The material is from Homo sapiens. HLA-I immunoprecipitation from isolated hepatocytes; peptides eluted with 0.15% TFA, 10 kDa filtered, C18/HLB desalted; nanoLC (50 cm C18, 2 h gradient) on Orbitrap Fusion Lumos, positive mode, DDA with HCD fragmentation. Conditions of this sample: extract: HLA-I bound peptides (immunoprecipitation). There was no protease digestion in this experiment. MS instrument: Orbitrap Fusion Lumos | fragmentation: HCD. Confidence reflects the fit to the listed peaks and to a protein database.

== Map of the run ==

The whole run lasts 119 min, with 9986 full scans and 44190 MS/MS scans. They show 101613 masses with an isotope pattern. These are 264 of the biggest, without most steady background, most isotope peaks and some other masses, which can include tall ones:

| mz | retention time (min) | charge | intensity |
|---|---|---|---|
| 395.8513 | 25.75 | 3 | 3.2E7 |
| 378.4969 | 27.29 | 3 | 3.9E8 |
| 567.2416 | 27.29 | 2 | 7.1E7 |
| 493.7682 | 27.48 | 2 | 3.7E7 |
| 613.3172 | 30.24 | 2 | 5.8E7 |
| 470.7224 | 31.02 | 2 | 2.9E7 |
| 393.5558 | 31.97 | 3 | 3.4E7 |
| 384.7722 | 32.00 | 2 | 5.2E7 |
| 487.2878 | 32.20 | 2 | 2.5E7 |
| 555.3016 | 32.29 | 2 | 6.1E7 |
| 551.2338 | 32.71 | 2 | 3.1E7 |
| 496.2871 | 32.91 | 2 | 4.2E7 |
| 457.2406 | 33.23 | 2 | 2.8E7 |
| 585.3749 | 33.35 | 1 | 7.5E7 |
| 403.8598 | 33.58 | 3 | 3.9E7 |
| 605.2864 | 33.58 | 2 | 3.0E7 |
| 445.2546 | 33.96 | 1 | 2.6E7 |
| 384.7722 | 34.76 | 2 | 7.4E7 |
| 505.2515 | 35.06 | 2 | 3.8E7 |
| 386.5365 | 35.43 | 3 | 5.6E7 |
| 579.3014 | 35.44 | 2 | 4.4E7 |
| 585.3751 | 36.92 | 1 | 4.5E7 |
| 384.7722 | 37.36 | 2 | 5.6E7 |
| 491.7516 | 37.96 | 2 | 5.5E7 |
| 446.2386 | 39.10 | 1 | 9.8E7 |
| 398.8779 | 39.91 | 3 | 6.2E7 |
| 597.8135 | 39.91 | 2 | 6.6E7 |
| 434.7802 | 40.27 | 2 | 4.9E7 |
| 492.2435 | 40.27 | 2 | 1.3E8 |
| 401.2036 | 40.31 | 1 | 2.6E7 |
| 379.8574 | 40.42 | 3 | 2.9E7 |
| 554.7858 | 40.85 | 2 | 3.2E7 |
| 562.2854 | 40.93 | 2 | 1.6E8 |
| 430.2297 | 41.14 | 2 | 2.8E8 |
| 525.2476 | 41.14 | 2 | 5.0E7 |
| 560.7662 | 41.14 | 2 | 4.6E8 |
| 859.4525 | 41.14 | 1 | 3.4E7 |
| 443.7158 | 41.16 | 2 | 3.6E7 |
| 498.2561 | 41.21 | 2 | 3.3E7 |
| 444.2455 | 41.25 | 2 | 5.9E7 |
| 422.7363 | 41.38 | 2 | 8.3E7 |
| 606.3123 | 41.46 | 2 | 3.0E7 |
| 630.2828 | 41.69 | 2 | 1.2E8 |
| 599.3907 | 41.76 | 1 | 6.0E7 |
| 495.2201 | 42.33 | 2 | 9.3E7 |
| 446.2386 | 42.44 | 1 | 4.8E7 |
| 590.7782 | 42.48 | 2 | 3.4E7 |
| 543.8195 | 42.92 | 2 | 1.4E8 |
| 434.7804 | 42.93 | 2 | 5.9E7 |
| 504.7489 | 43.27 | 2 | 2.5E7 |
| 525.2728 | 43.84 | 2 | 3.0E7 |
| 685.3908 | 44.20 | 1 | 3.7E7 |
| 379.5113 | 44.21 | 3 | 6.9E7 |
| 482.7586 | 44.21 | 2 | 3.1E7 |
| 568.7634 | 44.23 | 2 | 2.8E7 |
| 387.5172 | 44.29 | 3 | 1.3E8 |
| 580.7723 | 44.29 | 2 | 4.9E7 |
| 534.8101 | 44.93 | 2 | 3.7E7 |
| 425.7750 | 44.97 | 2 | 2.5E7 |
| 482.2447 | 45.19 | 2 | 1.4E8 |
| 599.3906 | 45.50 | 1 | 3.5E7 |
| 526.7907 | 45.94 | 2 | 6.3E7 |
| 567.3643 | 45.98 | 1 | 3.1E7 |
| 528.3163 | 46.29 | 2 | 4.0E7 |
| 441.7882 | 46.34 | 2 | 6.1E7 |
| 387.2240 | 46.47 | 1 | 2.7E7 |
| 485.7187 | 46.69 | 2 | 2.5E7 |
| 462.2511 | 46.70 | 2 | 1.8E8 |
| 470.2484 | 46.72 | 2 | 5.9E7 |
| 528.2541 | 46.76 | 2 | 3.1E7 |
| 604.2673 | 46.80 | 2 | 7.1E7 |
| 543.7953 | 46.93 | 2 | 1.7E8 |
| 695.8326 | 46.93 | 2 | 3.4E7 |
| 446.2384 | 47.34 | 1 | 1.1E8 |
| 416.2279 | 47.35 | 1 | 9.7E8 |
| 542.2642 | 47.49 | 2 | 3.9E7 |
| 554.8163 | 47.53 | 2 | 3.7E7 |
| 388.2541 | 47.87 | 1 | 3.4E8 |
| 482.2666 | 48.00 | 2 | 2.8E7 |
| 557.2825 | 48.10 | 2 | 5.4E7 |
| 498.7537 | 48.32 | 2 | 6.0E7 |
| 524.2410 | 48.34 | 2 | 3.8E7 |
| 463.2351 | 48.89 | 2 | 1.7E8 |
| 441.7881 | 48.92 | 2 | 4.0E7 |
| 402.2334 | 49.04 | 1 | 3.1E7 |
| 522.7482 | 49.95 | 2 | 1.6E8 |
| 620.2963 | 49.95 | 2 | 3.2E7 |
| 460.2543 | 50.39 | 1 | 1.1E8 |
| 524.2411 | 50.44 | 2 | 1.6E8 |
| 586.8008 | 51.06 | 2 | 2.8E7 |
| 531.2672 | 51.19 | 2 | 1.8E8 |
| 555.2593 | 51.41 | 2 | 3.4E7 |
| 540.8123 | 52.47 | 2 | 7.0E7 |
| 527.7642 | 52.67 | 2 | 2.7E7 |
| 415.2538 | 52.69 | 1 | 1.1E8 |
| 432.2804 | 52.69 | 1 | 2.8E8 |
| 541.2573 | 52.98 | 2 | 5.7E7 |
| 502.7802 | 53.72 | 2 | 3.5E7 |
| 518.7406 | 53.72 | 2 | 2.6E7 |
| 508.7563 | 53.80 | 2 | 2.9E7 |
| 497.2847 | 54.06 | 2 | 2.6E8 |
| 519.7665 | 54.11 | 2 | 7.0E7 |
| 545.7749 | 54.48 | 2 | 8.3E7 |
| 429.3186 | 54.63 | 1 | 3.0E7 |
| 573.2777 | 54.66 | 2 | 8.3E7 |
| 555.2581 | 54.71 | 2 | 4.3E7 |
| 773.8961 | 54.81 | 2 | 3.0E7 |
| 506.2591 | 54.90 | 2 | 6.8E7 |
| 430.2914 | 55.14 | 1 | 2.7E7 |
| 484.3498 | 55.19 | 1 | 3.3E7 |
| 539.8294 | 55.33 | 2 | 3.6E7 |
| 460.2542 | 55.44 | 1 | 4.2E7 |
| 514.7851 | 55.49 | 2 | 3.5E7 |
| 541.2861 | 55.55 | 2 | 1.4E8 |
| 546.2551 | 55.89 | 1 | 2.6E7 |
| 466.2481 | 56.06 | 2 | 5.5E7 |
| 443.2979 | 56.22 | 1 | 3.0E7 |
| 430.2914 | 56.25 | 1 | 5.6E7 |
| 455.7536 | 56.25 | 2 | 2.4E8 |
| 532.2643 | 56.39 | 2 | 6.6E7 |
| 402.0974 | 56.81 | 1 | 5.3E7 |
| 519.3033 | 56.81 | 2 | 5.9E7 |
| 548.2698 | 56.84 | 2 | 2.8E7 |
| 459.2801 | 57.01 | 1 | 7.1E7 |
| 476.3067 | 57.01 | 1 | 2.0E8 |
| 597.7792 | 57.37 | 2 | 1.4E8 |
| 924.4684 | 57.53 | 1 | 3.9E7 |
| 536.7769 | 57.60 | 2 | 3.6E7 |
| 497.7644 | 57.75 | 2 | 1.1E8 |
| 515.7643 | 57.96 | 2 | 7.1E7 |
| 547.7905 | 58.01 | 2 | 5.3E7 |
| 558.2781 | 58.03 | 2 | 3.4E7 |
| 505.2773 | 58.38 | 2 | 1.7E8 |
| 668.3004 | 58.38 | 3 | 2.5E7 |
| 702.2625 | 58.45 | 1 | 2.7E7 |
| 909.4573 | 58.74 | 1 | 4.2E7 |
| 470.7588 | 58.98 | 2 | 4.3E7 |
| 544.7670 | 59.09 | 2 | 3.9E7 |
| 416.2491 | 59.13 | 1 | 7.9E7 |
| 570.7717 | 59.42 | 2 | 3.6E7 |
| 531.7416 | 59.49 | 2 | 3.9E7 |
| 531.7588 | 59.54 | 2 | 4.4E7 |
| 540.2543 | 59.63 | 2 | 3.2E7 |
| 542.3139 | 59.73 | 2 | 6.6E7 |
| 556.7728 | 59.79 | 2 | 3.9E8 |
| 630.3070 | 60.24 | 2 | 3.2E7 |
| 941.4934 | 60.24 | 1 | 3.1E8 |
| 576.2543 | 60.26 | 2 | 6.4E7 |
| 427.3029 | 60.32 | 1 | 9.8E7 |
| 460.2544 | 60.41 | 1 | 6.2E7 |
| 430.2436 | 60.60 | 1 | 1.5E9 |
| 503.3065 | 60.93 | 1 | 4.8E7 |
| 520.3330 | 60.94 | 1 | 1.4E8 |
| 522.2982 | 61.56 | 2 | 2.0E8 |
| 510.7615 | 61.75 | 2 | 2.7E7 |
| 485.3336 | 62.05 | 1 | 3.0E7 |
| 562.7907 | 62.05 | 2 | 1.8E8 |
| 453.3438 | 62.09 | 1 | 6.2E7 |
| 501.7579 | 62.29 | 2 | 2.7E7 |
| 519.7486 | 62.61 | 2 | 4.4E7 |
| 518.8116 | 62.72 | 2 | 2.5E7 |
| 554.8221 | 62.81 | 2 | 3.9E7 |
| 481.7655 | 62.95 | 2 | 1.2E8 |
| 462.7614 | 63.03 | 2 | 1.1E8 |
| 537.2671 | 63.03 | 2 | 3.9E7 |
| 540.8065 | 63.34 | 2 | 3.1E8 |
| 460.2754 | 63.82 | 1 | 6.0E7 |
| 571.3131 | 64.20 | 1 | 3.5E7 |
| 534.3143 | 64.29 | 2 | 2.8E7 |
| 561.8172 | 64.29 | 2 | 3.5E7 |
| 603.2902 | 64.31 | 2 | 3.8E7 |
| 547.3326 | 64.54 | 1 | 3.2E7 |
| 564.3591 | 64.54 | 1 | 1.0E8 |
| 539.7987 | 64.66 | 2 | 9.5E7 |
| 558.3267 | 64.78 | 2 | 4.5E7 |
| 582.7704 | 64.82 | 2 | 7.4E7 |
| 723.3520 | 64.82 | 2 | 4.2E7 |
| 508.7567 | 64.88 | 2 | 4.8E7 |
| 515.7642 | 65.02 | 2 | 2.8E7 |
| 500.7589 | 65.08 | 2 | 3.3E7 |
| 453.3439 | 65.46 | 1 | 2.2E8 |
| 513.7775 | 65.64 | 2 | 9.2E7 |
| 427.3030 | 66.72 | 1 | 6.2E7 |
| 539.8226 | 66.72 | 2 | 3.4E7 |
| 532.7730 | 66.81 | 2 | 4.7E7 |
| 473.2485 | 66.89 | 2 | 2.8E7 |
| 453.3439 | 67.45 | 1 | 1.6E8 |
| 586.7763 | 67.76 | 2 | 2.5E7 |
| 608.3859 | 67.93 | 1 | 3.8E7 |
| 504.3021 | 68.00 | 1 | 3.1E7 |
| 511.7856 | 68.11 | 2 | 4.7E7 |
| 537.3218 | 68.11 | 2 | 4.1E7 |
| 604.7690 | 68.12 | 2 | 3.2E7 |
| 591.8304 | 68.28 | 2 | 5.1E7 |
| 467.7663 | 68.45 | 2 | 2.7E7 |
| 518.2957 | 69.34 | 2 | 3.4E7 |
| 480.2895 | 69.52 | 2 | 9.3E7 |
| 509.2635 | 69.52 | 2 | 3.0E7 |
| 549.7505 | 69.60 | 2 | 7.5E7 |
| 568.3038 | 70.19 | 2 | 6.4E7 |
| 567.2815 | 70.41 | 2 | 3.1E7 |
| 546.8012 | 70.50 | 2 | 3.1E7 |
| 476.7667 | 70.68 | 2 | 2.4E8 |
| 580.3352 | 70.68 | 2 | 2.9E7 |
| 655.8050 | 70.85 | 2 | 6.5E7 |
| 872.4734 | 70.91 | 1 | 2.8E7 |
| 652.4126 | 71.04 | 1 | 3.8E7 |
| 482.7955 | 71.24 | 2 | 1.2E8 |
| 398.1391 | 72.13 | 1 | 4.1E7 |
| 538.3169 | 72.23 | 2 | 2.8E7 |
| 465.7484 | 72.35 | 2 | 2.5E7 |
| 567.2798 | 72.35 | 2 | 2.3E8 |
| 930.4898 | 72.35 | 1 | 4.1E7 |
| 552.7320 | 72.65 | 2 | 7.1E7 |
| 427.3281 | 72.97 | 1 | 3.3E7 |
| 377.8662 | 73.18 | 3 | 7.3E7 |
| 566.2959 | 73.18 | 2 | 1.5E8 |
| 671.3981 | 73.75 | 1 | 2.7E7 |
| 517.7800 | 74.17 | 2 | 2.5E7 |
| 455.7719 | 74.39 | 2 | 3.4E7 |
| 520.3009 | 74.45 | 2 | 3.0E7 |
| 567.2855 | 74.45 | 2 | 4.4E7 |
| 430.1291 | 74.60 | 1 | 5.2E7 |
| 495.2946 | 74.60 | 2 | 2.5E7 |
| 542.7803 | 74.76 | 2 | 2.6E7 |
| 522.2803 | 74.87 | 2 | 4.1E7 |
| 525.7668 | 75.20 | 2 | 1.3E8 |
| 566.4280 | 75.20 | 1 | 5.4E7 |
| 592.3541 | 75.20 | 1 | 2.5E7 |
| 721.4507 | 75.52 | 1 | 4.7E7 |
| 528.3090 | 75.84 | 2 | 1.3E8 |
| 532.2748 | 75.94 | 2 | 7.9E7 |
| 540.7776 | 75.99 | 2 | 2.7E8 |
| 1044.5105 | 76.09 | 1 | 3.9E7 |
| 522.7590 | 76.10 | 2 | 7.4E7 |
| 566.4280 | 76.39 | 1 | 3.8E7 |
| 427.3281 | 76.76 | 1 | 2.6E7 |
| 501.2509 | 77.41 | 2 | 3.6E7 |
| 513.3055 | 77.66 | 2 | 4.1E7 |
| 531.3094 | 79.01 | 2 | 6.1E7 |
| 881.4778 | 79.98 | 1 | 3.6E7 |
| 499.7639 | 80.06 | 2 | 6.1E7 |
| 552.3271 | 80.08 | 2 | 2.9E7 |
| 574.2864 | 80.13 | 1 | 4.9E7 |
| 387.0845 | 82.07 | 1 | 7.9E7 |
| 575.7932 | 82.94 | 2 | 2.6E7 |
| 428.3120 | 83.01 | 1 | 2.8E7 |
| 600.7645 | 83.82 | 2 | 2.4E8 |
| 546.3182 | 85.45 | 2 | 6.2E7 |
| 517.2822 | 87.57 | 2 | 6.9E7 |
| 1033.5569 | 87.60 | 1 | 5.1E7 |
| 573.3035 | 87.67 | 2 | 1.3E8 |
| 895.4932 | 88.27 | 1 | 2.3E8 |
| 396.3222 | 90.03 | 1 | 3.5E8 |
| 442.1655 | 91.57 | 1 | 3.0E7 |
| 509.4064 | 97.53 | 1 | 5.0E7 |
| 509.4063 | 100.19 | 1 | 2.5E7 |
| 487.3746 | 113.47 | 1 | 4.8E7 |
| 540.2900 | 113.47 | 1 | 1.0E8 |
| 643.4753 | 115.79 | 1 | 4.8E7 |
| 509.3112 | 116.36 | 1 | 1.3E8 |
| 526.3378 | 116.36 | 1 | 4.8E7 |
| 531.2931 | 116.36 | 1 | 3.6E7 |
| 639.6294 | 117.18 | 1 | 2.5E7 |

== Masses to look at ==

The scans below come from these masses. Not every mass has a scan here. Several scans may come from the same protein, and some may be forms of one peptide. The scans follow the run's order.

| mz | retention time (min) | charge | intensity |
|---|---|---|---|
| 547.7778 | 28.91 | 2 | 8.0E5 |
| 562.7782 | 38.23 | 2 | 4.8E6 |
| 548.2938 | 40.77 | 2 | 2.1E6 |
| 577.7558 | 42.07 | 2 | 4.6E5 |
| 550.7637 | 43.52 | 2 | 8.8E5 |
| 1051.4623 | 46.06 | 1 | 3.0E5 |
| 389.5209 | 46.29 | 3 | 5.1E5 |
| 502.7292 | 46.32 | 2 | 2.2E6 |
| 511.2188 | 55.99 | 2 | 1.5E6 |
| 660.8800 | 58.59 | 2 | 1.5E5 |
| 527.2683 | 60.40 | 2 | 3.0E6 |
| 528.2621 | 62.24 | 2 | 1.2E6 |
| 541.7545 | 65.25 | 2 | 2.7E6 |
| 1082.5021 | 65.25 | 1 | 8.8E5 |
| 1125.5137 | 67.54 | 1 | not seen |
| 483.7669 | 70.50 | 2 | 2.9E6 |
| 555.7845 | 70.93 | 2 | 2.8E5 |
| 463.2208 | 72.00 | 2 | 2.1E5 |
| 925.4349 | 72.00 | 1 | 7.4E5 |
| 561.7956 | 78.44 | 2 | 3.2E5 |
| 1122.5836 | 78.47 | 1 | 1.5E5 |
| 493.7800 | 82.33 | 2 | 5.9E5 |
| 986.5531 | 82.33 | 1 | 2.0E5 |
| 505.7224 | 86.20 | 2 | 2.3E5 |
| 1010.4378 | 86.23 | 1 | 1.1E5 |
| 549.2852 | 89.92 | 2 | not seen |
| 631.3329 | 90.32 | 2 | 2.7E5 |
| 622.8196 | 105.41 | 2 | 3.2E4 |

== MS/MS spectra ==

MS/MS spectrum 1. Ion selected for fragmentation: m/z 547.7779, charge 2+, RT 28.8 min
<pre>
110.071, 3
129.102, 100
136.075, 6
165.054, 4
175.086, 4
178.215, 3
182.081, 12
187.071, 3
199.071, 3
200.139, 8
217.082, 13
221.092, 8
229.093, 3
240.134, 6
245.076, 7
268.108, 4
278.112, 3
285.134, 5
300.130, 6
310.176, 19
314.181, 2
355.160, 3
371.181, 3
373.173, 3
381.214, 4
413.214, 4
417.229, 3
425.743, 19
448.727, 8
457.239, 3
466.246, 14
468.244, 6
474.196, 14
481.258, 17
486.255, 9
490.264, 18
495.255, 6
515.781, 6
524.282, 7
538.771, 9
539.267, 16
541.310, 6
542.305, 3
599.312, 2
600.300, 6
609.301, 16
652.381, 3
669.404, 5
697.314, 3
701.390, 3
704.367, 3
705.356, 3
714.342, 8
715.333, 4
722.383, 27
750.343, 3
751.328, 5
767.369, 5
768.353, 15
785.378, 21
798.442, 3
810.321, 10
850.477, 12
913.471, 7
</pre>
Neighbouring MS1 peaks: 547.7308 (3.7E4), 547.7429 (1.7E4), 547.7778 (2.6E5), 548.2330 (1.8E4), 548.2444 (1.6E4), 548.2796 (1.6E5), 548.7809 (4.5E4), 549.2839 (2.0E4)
Best candidate: DEKLNNAKY - 95%
Protein: Plastin-2 (LCP1, P13796)
Peak assignments:
182.081	y1
310.176	y2
381.214	y3
495.255	y4
609.301	y5
722.383	y6
850.477	y7
425.743	y7²⁺
490.264	y8²⁺
245.076	b2
373.173	b3
486.255	b4
600.300	b5
714.342	b6
785.378	b7
913.471	b8
457.239	b8²⁺
705.356	y6-NH3
417.229	y7-NH3²⁺
481.258	y8-H2O²⁺
355.160	b3-H2O
468.244	b4-H2O
697.314	b6-NH3
767.369	b7-H2O
768.353	b7-NH3
448.727	b8-NH3²⁺
217.082	a2
538.771	p-H2O²⁺
539.267	p-NH3²⁺
200.139	int AK
229.093	int NN
300.130	int NNA
314.181	int NAK
413.214	int LNNA
136.075	imm(Y)

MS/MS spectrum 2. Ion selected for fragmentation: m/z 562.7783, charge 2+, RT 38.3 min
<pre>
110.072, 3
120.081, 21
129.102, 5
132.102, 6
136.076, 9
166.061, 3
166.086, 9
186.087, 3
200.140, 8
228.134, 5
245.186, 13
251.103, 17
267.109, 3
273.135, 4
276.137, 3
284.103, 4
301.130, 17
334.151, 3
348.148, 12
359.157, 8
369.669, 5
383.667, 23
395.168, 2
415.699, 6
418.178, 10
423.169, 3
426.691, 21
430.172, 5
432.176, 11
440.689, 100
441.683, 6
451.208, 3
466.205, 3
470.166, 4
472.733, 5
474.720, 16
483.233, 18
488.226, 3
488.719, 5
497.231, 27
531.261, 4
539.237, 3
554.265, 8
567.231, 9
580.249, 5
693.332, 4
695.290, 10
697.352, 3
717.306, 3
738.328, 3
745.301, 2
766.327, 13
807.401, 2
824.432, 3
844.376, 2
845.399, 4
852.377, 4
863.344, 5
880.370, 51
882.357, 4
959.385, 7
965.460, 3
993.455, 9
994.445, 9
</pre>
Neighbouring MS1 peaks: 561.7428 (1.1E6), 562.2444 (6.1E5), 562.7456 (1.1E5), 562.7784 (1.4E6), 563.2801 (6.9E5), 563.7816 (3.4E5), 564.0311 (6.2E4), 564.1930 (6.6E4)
Best candidate: YHEHQANLL - 99%
Protein: Splicing factor, proline- and glutamine-rich (SFPQ, P23246)
Peak assignments:
132.102	y1
245.186	y2
824.432	y7
301.130	b2
430.172	b3
567.231	b4
695.290	b5
348.148	b5²⁺
766.327	b6
383.667	b6²⁺
880.370	b7
440.689	b7²⁺
993.455	b8
497.231	b8²⁺
807.401	y7-NH3
472.733	y8-NH3²⁺
863.344	b7-NH3
432.176	b7-NH3²⁺
488.226	b8-H2O²⁺
488.719	b8-NH3²⁺
273.135	a2
539.237	a4
738.328	a6
852.377	a7
965.460	a8
554.265	p-NH3²⁺
186.087	int AN
200.140	int NL-CO
228.134	int NL
267.109	int HE
395.168	int EHQ
451.208	int HQAN
466.205	int EHQA
110.072	imm(H)
136.076	imm(Y)

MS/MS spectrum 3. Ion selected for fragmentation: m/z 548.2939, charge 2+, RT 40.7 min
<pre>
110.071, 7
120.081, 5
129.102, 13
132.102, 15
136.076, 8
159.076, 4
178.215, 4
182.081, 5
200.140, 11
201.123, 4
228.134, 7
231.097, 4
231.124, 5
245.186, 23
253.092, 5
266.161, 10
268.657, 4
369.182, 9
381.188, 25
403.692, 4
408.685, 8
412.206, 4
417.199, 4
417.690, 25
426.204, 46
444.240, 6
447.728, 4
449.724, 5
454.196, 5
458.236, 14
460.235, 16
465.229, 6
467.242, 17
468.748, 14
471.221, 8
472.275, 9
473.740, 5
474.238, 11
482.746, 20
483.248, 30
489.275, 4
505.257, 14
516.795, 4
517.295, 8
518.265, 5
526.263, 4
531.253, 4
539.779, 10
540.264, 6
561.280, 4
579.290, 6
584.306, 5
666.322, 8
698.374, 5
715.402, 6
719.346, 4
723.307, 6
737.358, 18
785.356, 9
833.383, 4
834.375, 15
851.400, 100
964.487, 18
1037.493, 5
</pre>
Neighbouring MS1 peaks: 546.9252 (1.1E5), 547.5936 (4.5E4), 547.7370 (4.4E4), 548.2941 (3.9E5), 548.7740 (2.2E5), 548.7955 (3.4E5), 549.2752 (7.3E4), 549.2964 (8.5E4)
Best candidate: KHDPTSANLL - 99%
Protein: Serine/threonine-protein kinase D2 (PRKD2, Q9BZL6)
Peak assignments:
132.102	y1
245.186	y2
517.295	y5
715.402	y7
266.161	b2
381.188	b3
579.290	b5
666.322	b6
737.358	b7
369.182	b7²⁺
851.400	b8
426.204	b8²⁺
964.487	b9
482.746	b9²⁺
698.374	y7-NH3
460.235	b4-H2O
561.280	b5-H2O
719.346	b7-H2O
833.383	b8-H2O
834.375	b8-NH3
417.199	b8-H2O²⁺
417.690	b8-NH3²⁺
473.740	b9-H2O²⁺
474.238	b9-NH3²⁺
539.779	p-NH3²⁺
159.076	int SA
200.140	int NL-CO
228.134	int NL
253.092	int HD
471.221	int PTSAN
584.306	int PTSANL
110.071	imm(H)

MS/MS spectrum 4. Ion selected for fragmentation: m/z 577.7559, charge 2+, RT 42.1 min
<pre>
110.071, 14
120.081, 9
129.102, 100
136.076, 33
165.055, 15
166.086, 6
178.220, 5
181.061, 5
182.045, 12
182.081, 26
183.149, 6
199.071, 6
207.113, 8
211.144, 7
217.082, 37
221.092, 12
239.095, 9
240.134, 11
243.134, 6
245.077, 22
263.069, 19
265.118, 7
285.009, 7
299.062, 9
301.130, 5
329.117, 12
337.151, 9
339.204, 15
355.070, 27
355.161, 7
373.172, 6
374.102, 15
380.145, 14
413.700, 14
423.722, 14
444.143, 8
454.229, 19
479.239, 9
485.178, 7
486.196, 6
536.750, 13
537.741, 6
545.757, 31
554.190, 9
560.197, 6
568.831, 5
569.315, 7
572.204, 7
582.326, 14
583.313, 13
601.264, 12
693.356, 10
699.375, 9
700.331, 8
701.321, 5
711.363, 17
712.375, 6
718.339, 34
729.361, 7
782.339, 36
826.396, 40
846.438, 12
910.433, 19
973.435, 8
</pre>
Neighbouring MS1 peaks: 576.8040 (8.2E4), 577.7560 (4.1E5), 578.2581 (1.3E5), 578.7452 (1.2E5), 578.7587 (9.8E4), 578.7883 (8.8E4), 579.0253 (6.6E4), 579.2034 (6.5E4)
Best candidate: DEKPLQDM[Oxidation]Y - 99%
Protein: Mediator of RNA polymerase II transcription subunit 14 (MED14, O60244)
Peak assignments:
182.081	y1
329.117	y2
444.143	y3
572.204	y4
782.339	y6
910.433	y7
245.077	b2
373.172	b3
583.313	b5
711.363	b6
826.396	b7
413.700	b7²⁺
973.435	b8
265.118	y2-CH4SO
380.145	y3-CH4SO
554.190	y4-H2O
718.339	y6-CH4SO
846.438	y7-CH4SO
355.161	b3-H2O
693.356	b6-H2O
217.082	a2
545.757	p-CH4SO²⁺
339.204	int PLQ
454.229	int PLQD
601.264	int PLQDM[Oxidation]
136.076	imm(Y)

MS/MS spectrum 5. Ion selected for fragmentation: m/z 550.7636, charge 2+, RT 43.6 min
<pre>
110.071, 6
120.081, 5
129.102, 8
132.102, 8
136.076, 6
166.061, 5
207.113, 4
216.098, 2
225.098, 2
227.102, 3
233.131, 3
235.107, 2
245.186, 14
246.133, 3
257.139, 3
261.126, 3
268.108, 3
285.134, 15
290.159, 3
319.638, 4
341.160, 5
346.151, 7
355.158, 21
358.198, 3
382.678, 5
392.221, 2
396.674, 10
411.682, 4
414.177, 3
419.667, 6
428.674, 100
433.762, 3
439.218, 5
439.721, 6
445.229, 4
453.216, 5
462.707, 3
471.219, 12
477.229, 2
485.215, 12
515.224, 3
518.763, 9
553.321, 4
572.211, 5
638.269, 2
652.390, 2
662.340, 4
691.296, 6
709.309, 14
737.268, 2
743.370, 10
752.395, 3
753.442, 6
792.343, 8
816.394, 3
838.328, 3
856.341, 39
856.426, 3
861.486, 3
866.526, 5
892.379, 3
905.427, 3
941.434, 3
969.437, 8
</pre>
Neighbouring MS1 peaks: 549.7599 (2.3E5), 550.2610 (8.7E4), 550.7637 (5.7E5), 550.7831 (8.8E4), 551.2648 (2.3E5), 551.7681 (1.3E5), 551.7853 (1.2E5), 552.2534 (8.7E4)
Best candidate: FHEHSAM[Oxidation]LL - 99%
Protein: E3 ubiquitin-protein ligase RNF213 (RNF213, Q63HN8)
Peak assignments:
132.102	y1
245.186	y2
392.221	y3
816.394	y7
477.229	y8²⁺
285.134	b2
414.177	b3
638.269	b5
319.638	b5²⁺
709.309	b6
355.158	b6²⁺
856.341	b7
428.674	b7²⁺
485.215	b8²⁺
752.395	y7-CH4SO
445.229	y8-CH4SO²⁺
691.296	b6-H2O
346.151	b6-H2O²⁺
792.343	b7-CH4SO
838.328	b7-H2O
419.667	b7-H2O²⁺
905.427	b8-CH4SO
257.139	a2
518.763	p-CH4SO²⁺
225.098	int HS
233.131	int M[Oxidation]L-CO
261.126	int M[Oxidation]L
110.071	imm(H)
120.081	imm(F)

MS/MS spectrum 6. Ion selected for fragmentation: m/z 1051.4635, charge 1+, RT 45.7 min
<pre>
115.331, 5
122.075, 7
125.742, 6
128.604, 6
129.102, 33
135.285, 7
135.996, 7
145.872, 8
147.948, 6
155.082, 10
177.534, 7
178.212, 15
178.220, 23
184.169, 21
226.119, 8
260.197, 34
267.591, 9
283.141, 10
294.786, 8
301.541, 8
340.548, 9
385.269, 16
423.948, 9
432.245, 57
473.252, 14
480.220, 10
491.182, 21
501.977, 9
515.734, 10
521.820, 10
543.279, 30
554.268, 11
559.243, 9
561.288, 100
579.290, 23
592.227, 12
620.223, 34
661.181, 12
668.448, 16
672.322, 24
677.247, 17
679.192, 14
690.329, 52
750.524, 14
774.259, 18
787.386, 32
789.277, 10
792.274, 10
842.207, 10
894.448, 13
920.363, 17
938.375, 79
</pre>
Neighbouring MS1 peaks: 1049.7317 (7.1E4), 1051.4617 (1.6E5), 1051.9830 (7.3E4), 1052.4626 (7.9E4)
Best candidate: TEMEEGKDL - 85% or TEMEEGDKL - 10%
Protein: Zinc finger protein 507 (ZNF507, Q8TCN5)
Peak assignments under the best match:
432.245	y4
561.288	y5
690.329	y6
491.182	b4
620.223	b5
677.247	b6
920.363	b8
543.279	y5-H2O
672.322	y6-H2O
592.227	a5

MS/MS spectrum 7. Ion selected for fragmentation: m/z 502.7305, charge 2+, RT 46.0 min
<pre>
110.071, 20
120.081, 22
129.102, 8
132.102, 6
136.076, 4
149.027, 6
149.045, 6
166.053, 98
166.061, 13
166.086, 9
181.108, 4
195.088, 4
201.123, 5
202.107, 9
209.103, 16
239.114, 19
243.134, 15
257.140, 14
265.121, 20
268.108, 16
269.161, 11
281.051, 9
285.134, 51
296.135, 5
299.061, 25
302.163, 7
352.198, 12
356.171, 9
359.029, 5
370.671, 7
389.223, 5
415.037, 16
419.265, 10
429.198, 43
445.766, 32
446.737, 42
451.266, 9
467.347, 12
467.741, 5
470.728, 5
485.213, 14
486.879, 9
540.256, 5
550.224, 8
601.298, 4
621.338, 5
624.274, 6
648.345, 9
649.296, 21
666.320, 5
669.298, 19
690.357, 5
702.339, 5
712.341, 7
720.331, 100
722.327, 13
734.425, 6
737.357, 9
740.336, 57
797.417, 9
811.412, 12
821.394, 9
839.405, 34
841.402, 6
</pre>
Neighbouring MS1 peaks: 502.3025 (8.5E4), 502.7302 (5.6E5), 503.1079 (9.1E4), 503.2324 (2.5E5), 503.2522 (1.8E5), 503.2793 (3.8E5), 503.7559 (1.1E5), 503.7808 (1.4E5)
Best candidate: THGPFEAVM[Oxidation] - 99%
Protein: E3 ubiquitin-protein ligase RNF213 (RNF213, Q63HN8)
Peak assignments:
166.053	y1
265.121	y2
239.114	b2
296.135	b3
540.256	b5
669.298	b6
740.336	b7
370.671	b7²⁺
839.405	b8
201.123	y2-CH4SO
722.327	b7-H2O
821.394	b8-H2O
712.341	a7
811.412	a8
470.728	p-CH4SO²⁺
110.071	imm(H)
120.081	imm(F)

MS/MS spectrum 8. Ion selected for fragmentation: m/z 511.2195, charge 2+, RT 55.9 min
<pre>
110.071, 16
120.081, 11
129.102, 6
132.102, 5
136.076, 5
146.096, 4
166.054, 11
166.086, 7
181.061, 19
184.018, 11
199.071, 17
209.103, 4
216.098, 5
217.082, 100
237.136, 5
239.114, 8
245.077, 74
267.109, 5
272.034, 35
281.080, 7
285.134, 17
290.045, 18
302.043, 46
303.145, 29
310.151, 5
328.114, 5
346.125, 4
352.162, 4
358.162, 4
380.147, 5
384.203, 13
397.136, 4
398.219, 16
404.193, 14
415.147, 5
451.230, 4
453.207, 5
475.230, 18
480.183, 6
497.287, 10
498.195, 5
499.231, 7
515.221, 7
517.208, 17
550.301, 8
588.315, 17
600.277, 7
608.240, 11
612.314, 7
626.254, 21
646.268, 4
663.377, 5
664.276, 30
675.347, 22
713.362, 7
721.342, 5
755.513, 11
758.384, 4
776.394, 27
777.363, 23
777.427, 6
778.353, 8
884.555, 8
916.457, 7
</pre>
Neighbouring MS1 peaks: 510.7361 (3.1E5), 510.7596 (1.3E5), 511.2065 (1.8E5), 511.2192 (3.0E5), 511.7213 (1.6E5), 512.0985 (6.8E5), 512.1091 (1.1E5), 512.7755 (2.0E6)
Best candidate: DEIFHVDM[Oxidation] - 99%
Protein: HLA class II histocompatibility antigen, DR alpha chain (HLA-DRA, P01903)
Peak assignments:
166.054	y1
281.080	y2
380.147	y3
517.208	y4
664.276	y5
777.363	y6
245.077	b2
358.162	b3
453.207	y4-CH4SO
600.277	y5-CH4SO
646.268	y5-H2O
713.362	y6-CH4SO
217.082	a2
352.162	int HVD
384.203	int FHV
398.219	int IFH
497.287	int IFHV
499.231	int FHVD
110.071	imm(H)
120.081	imm(F)

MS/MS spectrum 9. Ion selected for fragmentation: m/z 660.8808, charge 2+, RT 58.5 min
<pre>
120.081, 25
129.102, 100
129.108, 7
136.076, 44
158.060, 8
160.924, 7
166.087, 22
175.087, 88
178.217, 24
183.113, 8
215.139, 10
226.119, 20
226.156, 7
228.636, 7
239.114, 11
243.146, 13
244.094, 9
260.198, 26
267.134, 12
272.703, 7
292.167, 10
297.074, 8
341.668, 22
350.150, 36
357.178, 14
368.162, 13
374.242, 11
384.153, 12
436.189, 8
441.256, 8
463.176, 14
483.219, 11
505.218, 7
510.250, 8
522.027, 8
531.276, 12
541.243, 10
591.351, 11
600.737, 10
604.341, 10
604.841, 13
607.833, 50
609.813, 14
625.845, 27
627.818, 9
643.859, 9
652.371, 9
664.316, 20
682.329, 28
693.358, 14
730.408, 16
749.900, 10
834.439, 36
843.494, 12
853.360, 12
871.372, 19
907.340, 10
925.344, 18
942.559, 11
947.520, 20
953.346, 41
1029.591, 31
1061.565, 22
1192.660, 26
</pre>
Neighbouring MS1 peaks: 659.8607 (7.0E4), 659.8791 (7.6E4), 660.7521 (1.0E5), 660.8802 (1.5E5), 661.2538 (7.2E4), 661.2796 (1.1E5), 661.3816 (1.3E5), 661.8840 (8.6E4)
Best candidate: KYSVINEINKI - 99%
Protein: E3 ubiquitin-protein ligase RNF213 (RNF213, Q63HN8)
Peak assignments:
260.198	y2
374.242	y3
730.408	y6
843.494	y7
942.559	y8
1029.591	y9
1192.660	y10
292.167	b2
591.351	b5
834.439	b7
947.520	b8
1061.565	b9
652.371	p-NH3²⁺
357.178	int INE
136.076	imm(Y)

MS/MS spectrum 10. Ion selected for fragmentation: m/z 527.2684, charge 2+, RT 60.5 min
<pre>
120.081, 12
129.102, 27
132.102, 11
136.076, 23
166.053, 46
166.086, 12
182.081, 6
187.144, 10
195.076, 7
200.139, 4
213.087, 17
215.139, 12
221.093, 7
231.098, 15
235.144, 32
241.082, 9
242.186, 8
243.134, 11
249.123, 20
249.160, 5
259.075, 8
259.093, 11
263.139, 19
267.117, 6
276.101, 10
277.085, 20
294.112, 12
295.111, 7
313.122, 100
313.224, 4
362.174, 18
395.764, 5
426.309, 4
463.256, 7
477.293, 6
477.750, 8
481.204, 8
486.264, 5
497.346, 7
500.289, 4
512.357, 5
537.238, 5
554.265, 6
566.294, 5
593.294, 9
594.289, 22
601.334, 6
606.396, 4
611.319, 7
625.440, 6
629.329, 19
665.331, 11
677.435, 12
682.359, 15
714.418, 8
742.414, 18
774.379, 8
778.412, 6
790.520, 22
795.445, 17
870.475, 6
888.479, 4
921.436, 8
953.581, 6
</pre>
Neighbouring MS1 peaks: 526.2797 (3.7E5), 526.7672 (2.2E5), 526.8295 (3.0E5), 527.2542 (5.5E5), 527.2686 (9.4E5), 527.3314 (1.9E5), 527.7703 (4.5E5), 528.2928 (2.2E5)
Best candidate: EELKFLQM[Oxidation] - 99%
Protein: E3 ubiquitin-protein ligase RNF213 (RNF213, Q63HN8)
Peak assignments:
166.053	y1
294.112	y2
554.265	y4
682.359	y5
795.445	y6
259.093	b2
888.479	b7
276.101	y2-H2O
277.085	y2-NH3
537.238	y4-NH3
665.331	y5-NH3
778.412	y6-NH3
241.082	b2-H2O
629.329	b5-H2O
742.414	b6-H2O
870.475	b7-H2O
231.098	a2
120.081	imm(F)

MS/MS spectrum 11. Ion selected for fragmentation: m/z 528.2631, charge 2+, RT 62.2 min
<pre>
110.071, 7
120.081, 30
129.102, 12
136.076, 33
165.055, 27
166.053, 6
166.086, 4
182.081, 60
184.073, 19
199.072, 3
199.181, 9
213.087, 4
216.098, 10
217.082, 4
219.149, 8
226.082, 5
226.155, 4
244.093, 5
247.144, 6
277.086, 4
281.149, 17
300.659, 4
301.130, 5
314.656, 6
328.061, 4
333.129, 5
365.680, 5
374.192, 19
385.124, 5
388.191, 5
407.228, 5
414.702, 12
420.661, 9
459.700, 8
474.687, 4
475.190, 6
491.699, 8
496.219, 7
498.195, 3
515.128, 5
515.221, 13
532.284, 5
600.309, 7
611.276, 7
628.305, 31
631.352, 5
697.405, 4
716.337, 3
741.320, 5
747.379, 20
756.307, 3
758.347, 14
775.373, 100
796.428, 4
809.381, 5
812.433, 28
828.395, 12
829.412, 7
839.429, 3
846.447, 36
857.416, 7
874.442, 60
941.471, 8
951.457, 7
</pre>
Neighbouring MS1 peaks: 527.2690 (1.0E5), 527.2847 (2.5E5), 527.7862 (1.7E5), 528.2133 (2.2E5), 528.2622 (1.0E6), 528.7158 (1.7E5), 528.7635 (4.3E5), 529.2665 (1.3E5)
Best candidate: NEDRIFVY - 99%
Protein: E3 ubiquitin-protein ligase RNF213 (RNF213, Q63HN8)
Peak assignments:
182.081	y1
281.149	y2
697.405	y5
812.433	y6
941.471	y7
244.093	b2
515.221	b4
628.305	b5
314.656	b5²⁺
775.373	b6
388.191	b6²⁺
874.442	b7
226.082	b2-H2O
498.195	b4-NH3
611.276	b5-NH3
758.347	b6-NH3
857.416	b7-NH3
216.098	a2
600.309	a5
747.379	a6
846.447	a7
219.149	int FV-CO
247.144	int FV
532.284	int DRIF
120.081	imm(F)
136.076	imm(Y)

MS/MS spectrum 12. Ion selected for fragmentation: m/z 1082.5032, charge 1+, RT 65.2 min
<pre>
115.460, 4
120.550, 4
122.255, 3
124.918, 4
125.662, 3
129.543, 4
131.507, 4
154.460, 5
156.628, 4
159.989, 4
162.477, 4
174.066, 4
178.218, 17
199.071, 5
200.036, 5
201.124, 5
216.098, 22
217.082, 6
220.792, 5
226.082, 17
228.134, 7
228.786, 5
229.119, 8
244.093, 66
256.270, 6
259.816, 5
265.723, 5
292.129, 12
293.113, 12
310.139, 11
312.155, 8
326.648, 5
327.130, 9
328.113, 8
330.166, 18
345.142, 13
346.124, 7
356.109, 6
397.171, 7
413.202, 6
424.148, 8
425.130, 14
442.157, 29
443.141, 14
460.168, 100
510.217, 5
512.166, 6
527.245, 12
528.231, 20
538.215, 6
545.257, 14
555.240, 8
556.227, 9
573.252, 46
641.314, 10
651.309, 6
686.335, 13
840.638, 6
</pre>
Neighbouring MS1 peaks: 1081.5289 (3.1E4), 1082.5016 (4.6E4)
Best candidate: NETDILSQY - 99%
Protein: Metastasis-associated protein MTA2 (MTA2, O94776)
Peak assignments:
310.139	y2
397.171	y3
244.093	b2
345.142	b3
460.168	b4
573.252	b5
686.335	b6
292.129	y2-H2O
442.157	b4-H2O
443.141	b4-NH3
555.240	b5-H2O
556.227	b5-NH3
216.098	a2
545.257	a5
199.071	int TD-H2O
201.124	int LS
217.082	int TD
229.119	int DI
312.155	int TDI-H2O
328.113	int ETD-H2O
330.166	int TDI
346.124	int ETD

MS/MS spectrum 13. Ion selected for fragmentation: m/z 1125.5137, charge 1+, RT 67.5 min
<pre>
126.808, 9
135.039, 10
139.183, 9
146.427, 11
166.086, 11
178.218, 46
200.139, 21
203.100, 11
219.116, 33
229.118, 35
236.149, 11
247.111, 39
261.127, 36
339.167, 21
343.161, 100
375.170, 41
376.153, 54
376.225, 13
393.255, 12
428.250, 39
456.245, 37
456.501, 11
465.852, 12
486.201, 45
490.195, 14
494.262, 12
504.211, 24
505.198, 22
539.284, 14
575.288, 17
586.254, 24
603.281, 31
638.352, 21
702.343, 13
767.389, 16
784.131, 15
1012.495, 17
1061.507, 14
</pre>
Best candidate: VENIM[Oxidation]VEEF - 99%
Protein: Tyrosine-protein kinase JAK1 (JAK1, P23458)
Peak assignments:
166.086	y1
229.118	b2
343.161	b3
456.245	b4
603.281	b5
702.343	b6
539.284	b5-CH4SO
586.254	b5-NH3
638.352	b6-CH4SO
767.389	b7-CH4SO
428.250	a4
575.288	a5
1061.507	p-CH4SO
375.170	int NIM[Oxidation]
376.153	int M[Oxidation]VE
504.211	int ENIM[Oxidation]
505.198	int M[Oxidation]VEE

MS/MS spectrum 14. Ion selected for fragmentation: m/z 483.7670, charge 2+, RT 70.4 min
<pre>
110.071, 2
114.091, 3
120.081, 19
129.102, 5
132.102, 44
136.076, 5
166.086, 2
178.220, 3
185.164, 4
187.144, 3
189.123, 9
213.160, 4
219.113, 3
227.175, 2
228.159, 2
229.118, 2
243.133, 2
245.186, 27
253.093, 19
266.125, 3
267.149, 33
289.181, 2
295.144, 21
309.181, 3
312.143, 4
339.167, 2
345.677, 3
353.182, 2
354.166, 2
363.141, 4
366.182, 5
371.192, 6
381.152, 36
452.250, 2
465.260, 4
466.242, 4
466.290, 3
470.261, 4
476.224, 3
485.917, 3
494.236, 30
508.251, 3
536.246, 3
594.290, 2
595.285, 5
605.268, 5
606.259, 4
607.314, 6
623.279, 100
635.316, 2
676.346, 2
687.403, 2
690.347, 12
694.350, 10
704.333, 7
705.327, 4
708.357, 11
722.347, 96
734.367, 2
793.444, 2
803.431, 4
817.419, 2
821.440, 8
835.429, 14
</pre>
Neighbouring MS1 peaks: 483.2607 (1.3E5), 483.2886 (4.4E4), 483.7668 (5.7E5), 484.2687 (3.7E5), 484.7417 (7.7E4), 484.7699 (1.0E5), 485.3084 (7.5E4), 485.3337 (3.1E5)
Best candidate: DHQIEVLL - 95%
Protein: DmX-like protein 1 (DMXL1, Q9Y485)
Peak assignments:
132.102	y1
245.186	y2
253.093	b2
381.152	b3
494.236	b4
623.279	b5
312.143	b5²⁺
722.347	b6
835.429	b7
114.091	y1-H2O
227.175	y2-H2O
363.141	b3-H2O
476.224	b4-H2O
605.268	b5-H2O
704.333	b6-H2O
705.327	b6-NH3
817.419	b7-H2O
466.242	a4
595.285	a5
694.350	a6
185.164	int VL-CO
213.160	int VL
229.118	int EV
243.133	int IE
266.125	int HQ
353.182	int QIE-H2O
371.192	int QIE
470.261	int QIEV
508.251	int HQIE
110.071	imm(H)

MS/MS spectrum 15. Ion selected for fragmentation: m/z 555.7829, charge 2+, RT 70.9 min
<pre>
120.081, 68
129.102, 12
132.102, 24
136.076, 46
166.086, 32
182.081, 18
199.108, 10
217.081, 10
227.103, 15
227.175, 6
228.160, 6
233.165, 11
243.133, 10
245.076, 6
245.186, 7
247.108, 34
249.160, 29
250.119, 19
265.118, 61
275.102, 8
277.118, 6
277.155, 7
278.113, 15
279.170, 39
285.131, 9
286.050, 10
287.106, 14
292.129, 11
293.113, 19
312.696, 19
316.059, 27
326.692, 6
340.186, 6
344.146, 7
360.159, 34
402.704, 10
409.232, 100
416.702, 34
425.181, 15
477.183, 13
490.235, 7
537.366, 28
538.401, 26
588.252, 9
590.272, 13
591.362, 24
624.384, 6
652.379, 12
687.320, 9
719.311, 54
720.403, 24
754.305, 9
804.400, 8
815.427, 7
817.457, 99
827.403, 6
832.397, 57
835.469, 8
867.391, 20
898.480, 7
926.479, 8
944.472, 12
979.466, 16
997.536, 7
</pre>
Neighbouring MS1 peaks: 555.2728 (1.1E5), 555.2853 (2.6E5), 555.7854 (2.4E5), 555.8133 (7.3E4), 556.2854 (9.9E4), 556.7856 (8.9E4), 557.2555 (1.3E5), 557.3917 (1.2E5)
Best candidate: SHDHLELFL - 85%
Protein: DNA transposase THAP9 (THAP9, Q9H5L6)
Peak assignments:
132.102	y1
279.170	y2
477.183	b4
590.272	b5
719.311	b6
360.159	b6²⁺
832.397	b7
416.702	b7²⁺
979.466	b8
490.235	b8²⁺
804.400	a7
120.081	imm(F)

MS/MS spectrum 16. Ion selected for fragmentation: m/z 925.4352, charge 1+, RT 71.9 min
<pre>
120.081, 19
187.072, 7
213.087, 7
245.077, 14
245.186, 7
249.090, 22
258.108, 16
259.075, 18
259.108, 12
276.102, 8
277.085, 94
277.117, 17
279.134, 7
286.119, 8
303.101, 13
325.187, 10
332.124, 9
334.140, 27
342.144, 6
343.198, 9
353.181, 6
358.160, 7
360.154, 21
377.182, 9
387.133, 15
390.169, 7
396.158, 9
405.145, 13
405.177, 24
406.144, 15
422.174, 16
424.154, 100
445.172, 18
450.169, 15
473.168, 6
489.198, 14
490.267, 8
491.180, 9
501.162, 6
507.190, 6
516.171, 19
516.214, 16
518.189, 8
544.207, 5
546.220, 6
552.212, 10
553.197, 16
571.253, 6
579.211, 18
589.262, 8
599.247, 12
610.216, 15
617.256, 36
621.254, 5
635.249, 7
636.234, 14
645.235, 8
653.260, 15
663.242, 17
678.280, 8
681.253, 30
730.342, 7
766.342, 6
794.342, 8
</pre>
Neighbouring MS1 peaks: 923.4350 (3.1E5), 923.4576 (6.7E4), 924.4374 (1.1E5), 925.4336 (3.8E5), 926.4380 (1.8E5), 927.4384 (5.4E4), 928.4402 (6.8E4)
Best candidate: M[Oxidation]EFEGAII - 99%
Protein: Protein transport protein Sec61 subunit alpha isoform 1 (SEC61A1, P61619)
Peak assignments:
245.186	y2
277.085	b2
424.154	b3
553.197	b4
610.216	b5
681.253	b6
794.342	b7
213.087	b2-CH4SO
360.154	b3-CH4SO
489.198	b4-CH4SO
546.220	b5-CH4SO
617.256	b6-CH4SO
663.242	b6-H2O
730.342	b7-CH4SO
249.090	a2
396.158	a3
653.260	a6
766.342	a7
258.108	int EGA
334.140	int FEG
405.177	int FEGA
120.081	imm(F)

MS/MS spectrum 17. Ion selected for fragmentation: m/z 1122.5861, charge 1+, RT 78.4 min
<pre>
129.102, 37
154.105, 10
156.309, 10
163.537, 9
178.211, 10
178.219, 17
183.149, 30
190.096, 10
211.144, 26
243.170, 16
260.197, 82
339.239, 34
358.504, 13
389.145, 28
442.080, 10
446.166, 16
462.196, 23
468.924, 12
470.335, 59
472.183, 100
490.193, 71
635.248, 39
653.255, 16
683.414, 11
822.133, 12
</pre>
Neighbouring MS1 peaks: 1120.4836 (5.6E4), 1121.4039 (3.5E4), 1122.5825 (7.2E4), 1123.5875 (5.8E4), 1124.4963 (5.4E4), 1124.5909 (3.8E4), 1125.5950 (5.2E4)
Best candidate: [Gln->pyro-Glu]-QYNTYPIKL - 99%
Protein: Protein transport protein Sec61 subunit alpha isoform 1 (SEC61A1, P61619)
Peak assignments:
260.197	y2
470.335	y4
389.145	b3
490.193	b4
653.255	b5
472.183	b4-H2O
635.248	b5-H2O
462.196	a4
183.149	int PI-CO
211.144	int PI
339.239	int PIK

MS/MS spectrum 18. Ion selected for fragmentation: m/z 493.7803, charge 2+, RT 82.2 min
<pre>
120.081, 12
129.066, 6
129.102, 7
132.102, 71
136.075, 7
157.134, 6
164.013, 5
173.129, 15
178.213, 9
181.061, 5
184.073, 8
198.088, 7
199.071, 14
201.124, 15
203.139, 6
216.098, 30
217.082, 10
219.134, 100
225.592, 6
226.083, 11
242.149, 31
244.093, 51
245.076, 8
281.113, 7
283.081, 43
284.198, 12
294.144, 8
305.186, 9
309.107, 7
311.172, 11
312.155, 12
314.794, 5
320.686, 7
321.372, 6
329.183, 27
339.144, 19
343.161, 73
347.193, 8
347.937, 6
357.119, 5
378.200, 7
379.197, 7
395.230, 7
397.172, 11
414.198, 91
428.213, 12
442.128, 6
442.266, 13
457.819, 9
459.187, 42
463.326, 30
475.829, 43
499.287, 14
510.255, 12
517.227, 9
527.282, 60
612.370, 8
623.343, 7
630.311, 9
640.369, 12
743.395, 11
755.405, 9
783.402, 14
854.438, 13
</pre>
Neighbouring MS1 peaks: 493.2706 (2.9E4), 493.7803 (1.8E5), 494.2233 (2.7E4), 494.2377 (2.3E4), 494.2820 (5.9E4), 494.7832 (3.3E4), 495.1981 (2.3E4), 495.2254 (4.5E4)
Best candidate: NEVAILQSL - 99%
Protein: Serine/threonine-protein kinase D2 (PRKD2, Q9BZL6)
Peak assignments:
132.102	y1
219.134	y2
347.193	y3
244.093	b2
343.161	b3
414.198	b4
527.282	b5
640.369	b6
201.124	y2-H2O
329.183	y3-H2O
442.266	y4-H2O
226.083	b2-H2O
397.172	b4-NH3
510.255	b5-NH3
623.343	b6-NH3
216.098	a2
499.287	a5
612.370	a6
242.149	int LQ
284.198	int VAI

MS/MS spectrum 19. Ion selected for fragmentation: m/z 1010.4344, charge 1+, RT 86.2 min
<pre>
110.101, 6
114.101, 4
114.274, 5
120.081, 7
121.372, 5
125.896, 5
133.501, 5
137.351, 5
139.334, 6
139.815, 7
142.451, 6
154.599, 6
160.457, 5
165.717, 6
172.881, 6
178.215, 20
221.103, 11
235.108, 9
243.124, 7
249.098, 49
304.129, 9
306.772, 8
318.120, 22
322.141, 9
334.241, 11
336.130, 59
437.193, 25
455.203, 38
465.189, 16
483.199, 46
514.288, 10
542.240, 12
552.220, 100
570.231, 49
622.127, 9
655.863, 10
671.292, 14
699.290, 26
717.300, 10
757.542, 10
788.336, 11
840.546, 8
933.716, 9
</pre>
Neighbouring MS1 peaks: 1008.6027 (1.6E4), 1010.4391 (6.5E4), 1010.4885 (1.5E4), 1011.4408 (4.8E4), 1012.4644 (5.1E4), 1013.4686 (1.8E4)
Best candidate: [Gln->pyro-Glu]-QHSFSFAGF - 99%
Protein: mRNA decay activator protein ZFP36L1 (ZFP36L1, Q07352)
Peak assignments:
249.098	b2
336.130	b3
483.199	b4
570.231	b5
717.300	b6
788.336	b7
465.189	b4-H2O
552.220	b5-H2O
699.290	b6-H2O
221.103	a2
455.203	a4
542.240	a5
235.108	int SF
304.129	int SFS-H2O
322.141	int SFS
120.081	imm(F)

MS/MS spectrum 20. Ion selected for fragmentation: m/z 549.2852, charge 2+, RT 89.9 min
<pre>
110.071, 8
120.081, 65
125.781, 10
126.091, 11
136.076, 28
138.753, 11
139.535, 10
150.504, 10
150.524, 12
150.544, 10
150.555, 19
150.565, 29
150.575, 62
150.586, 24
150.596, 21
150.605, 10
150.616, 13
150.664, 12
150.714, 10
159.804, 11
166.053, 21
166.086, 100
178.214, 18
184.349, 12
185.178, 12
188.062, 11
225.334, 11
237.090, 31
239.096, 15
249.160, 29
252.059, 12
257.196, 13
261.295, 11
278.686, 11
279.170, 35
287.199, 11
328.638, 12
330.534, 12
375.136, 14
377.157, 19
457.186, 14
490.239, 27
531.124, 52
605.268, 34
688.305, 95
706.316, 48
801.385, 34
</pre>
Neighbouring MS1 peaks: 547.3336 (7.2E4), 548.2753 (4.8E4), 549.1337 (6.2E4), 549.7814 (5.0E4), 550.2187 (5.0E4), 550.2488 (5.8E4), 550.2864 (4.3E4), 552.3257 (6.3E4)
Best candidate: [Gln->pyro-Glu]-QHQLDTILF - 99%
Protein: E3 ubiquitin-protein ligase RNF213 (RNF213, Q63HN8)
Peak assignments:
166.086	y1
279.170	y2
377.157	b3
490.239	b4
605.268	b5
706.316	b6
688.305	b6-H2O
801.385	b7-H2O
110.071	imm(H)
120.081	imm(F)

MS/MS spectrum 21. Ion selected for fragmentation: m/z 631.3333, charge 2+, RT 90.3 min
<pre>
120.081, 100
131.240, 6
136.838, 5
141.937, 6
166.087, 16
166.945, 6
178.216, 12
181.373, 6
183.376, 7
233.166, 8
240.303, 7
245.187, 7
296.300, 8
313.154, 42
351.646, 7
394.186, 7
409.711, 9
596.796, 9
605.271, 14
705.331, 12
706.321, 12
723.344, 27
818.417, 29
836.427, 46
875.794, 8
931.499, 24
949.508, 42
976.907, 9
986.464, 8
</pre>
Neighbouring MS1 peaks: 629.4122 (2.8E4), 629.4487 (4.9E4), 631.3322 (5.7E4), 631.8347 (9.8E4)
Best candidate: QHQLDTILFF - 99%
Protein: E3 ubiquitin-protein ligase RNF213 (RNF213, Q63HN8)
Peak assignments:
166.087	y1
313.154	y2
394.186	b3
723.344	b6
836.427	b7
949.508	b8
605.271	b5-NH3
705.331	b6-H2O
706.321	b6-NH3
818.417	b7-H2O
409.711	b7-H2O²⁺
931.499	b8-H2O
120.081	imm(F)

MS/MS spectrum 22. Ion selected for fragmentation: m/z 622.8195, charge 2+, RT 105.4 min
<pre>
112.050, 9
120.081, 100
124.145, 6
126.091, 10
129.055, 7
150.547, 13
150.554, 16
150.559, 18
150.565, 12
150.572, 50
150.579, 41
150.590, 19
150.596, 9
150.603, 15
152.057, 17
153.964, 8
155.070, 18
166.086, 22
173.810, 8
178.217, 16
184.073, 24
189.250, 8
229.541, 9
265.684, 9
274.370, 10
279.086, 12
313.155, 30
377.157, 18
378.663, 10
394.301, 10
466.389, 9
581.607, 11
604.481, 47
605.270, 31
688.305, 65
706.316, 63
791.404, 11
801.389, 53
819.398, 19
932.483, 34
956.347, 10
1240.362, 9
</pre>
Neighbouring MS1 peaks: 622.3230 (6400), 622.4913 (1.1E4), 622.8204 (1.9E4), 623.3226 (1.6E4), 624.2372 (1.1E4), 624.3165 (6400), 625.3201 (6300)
Against scan 21, the neutral mass is about 17.03 Da lighter. Shared peaks include that scan's y1 and y2. Shifted by that mass: scan 21's b3 to 377.157, b6 to 706.316, b7 to 819.398, b8 to 932.483.
Best candidate: [Gln->pyro-Glu]-QHQLDTILFF - 99%
Protein: E3 ubiquitin-protein ligase RNF213 (RNF213, Q63HN8)
Peak assignments:
166.086	y1
313.155	y2
377.157	b3
605.270	b5
706.316	b6
819.398	b7
932.483	b8
688.305	b6-H2O
801.389	b7-H2O
791.404	a7
120.081	imm(F)

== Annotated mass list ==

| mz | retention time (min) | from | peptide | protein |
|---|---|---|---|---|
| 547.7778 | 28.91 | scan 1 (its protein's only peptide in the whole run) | DEKLNNAKY | LCP1 (rests on one peptide) |
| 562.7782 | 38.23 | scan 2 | YHEHQANLL | SFPQ |
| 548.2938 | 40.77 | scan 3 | KHDPTSANLL | PRKD2 |
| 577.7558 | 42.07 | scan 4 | DEKPLQDM[Oxidation]Y | MED14 |
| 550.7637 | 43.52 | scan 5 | FHEHSAM[Oxidation]LL | RNF213 |
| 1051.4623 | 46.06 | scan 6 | TEMEEGKDL | ZNF507 |
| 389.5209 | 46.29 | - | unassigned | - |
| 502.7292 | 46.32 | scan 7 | THGPFEAVM[Oxidation] | RNF213 |
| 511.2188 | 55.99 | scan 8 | DEIFHVDM[Oxidation] | HLA-DRA |
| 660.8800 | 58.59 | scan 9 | KYSVINEINKI | RNF213 |
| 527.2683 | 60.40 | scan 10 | EELKFLQM[Oxidation] | RNF213 |
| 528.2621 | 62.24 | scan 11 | NEDRIFVY | RNF213 |
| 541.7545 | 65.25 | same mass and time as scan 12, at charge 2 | NETDILSQY | MTA2 |
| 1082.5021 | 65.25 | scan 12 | NETDILSQY | MTA2 |
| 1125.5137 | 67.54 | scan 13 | VENIM[Oxidation]VEEF | JAK1 |
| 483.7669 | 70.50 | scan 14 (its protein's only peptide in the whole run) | DHQIEVLL | DMXL1 (rests on one peptide) |
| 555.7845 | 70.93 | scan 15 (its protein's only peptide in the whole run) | SHDHLELFL | THAP9 (rests on one peptide) |
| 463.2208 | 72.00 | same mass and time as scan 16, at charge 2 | M[Oxidation]EFEGAII | SEC61A1 |
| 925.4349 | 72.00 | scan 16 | M[Oxidation]EFEGAII | SEC61A1 |
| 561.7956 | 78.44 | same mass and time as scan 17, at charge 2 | [Gln->pyro-Glu]-QYNTYPIKL | SEC61A1 |
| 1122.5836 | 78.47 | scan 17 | [Gln->pyro-Glu]-QYNTYPIKL | SEC61A1 |
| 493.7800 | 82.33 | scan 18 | NEVAILQSL | PRKD2 |
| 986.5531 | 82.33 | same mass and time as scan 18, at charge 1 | NEVAILQSL | PRKD2 |
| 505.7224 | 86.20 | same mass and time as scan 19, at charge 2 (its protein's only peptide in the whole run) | [Gln->pyro-Glu]-QHSFSFAGF | ZFP36L1 (rests on one peptide) |
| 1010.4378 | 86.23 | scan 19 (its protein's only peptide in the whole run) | [Gln->pyro-Glu]-QHSFSFAGF | ZFP36L1 (rests on one peptide) |
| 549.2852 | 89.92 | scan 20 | [Gln->pyro-Glu]-QHQLDTILF | RNF213 |
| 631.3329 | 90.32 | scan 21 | QHQLDTILFF | RNF213 |
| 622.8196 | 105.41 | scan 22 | [Gln->pyro-Glu]-QHQLDTILFF | RNF213 |

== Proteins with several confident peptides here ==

- Scans 3 and 18: 2 peptides of Serine/threonine-protein kinase D2 (PRKD2, Q9BZL6). These scans cover residues 97-106 and 597-605 of its 878 residues.
- Scans 5, 7, 9, 10, 11, 20, 21 and 22: 7 peptides of E3 ubiquitin-protein ligase RNF213 (RNF213, Q63HN8). These scans cover residues 2477-2486, 2651-2659, 3395-3405, 3408-3415, 3782-3789 and 3967-3975 of its 5207 residues.
- Scans 16 and 17: 2 peptides of Protein transport protein Sec61 subunit alpha isoform 1 (SEC61A1, P61619). These scans cover residues 207-214 and 275-283 of its 476 residues.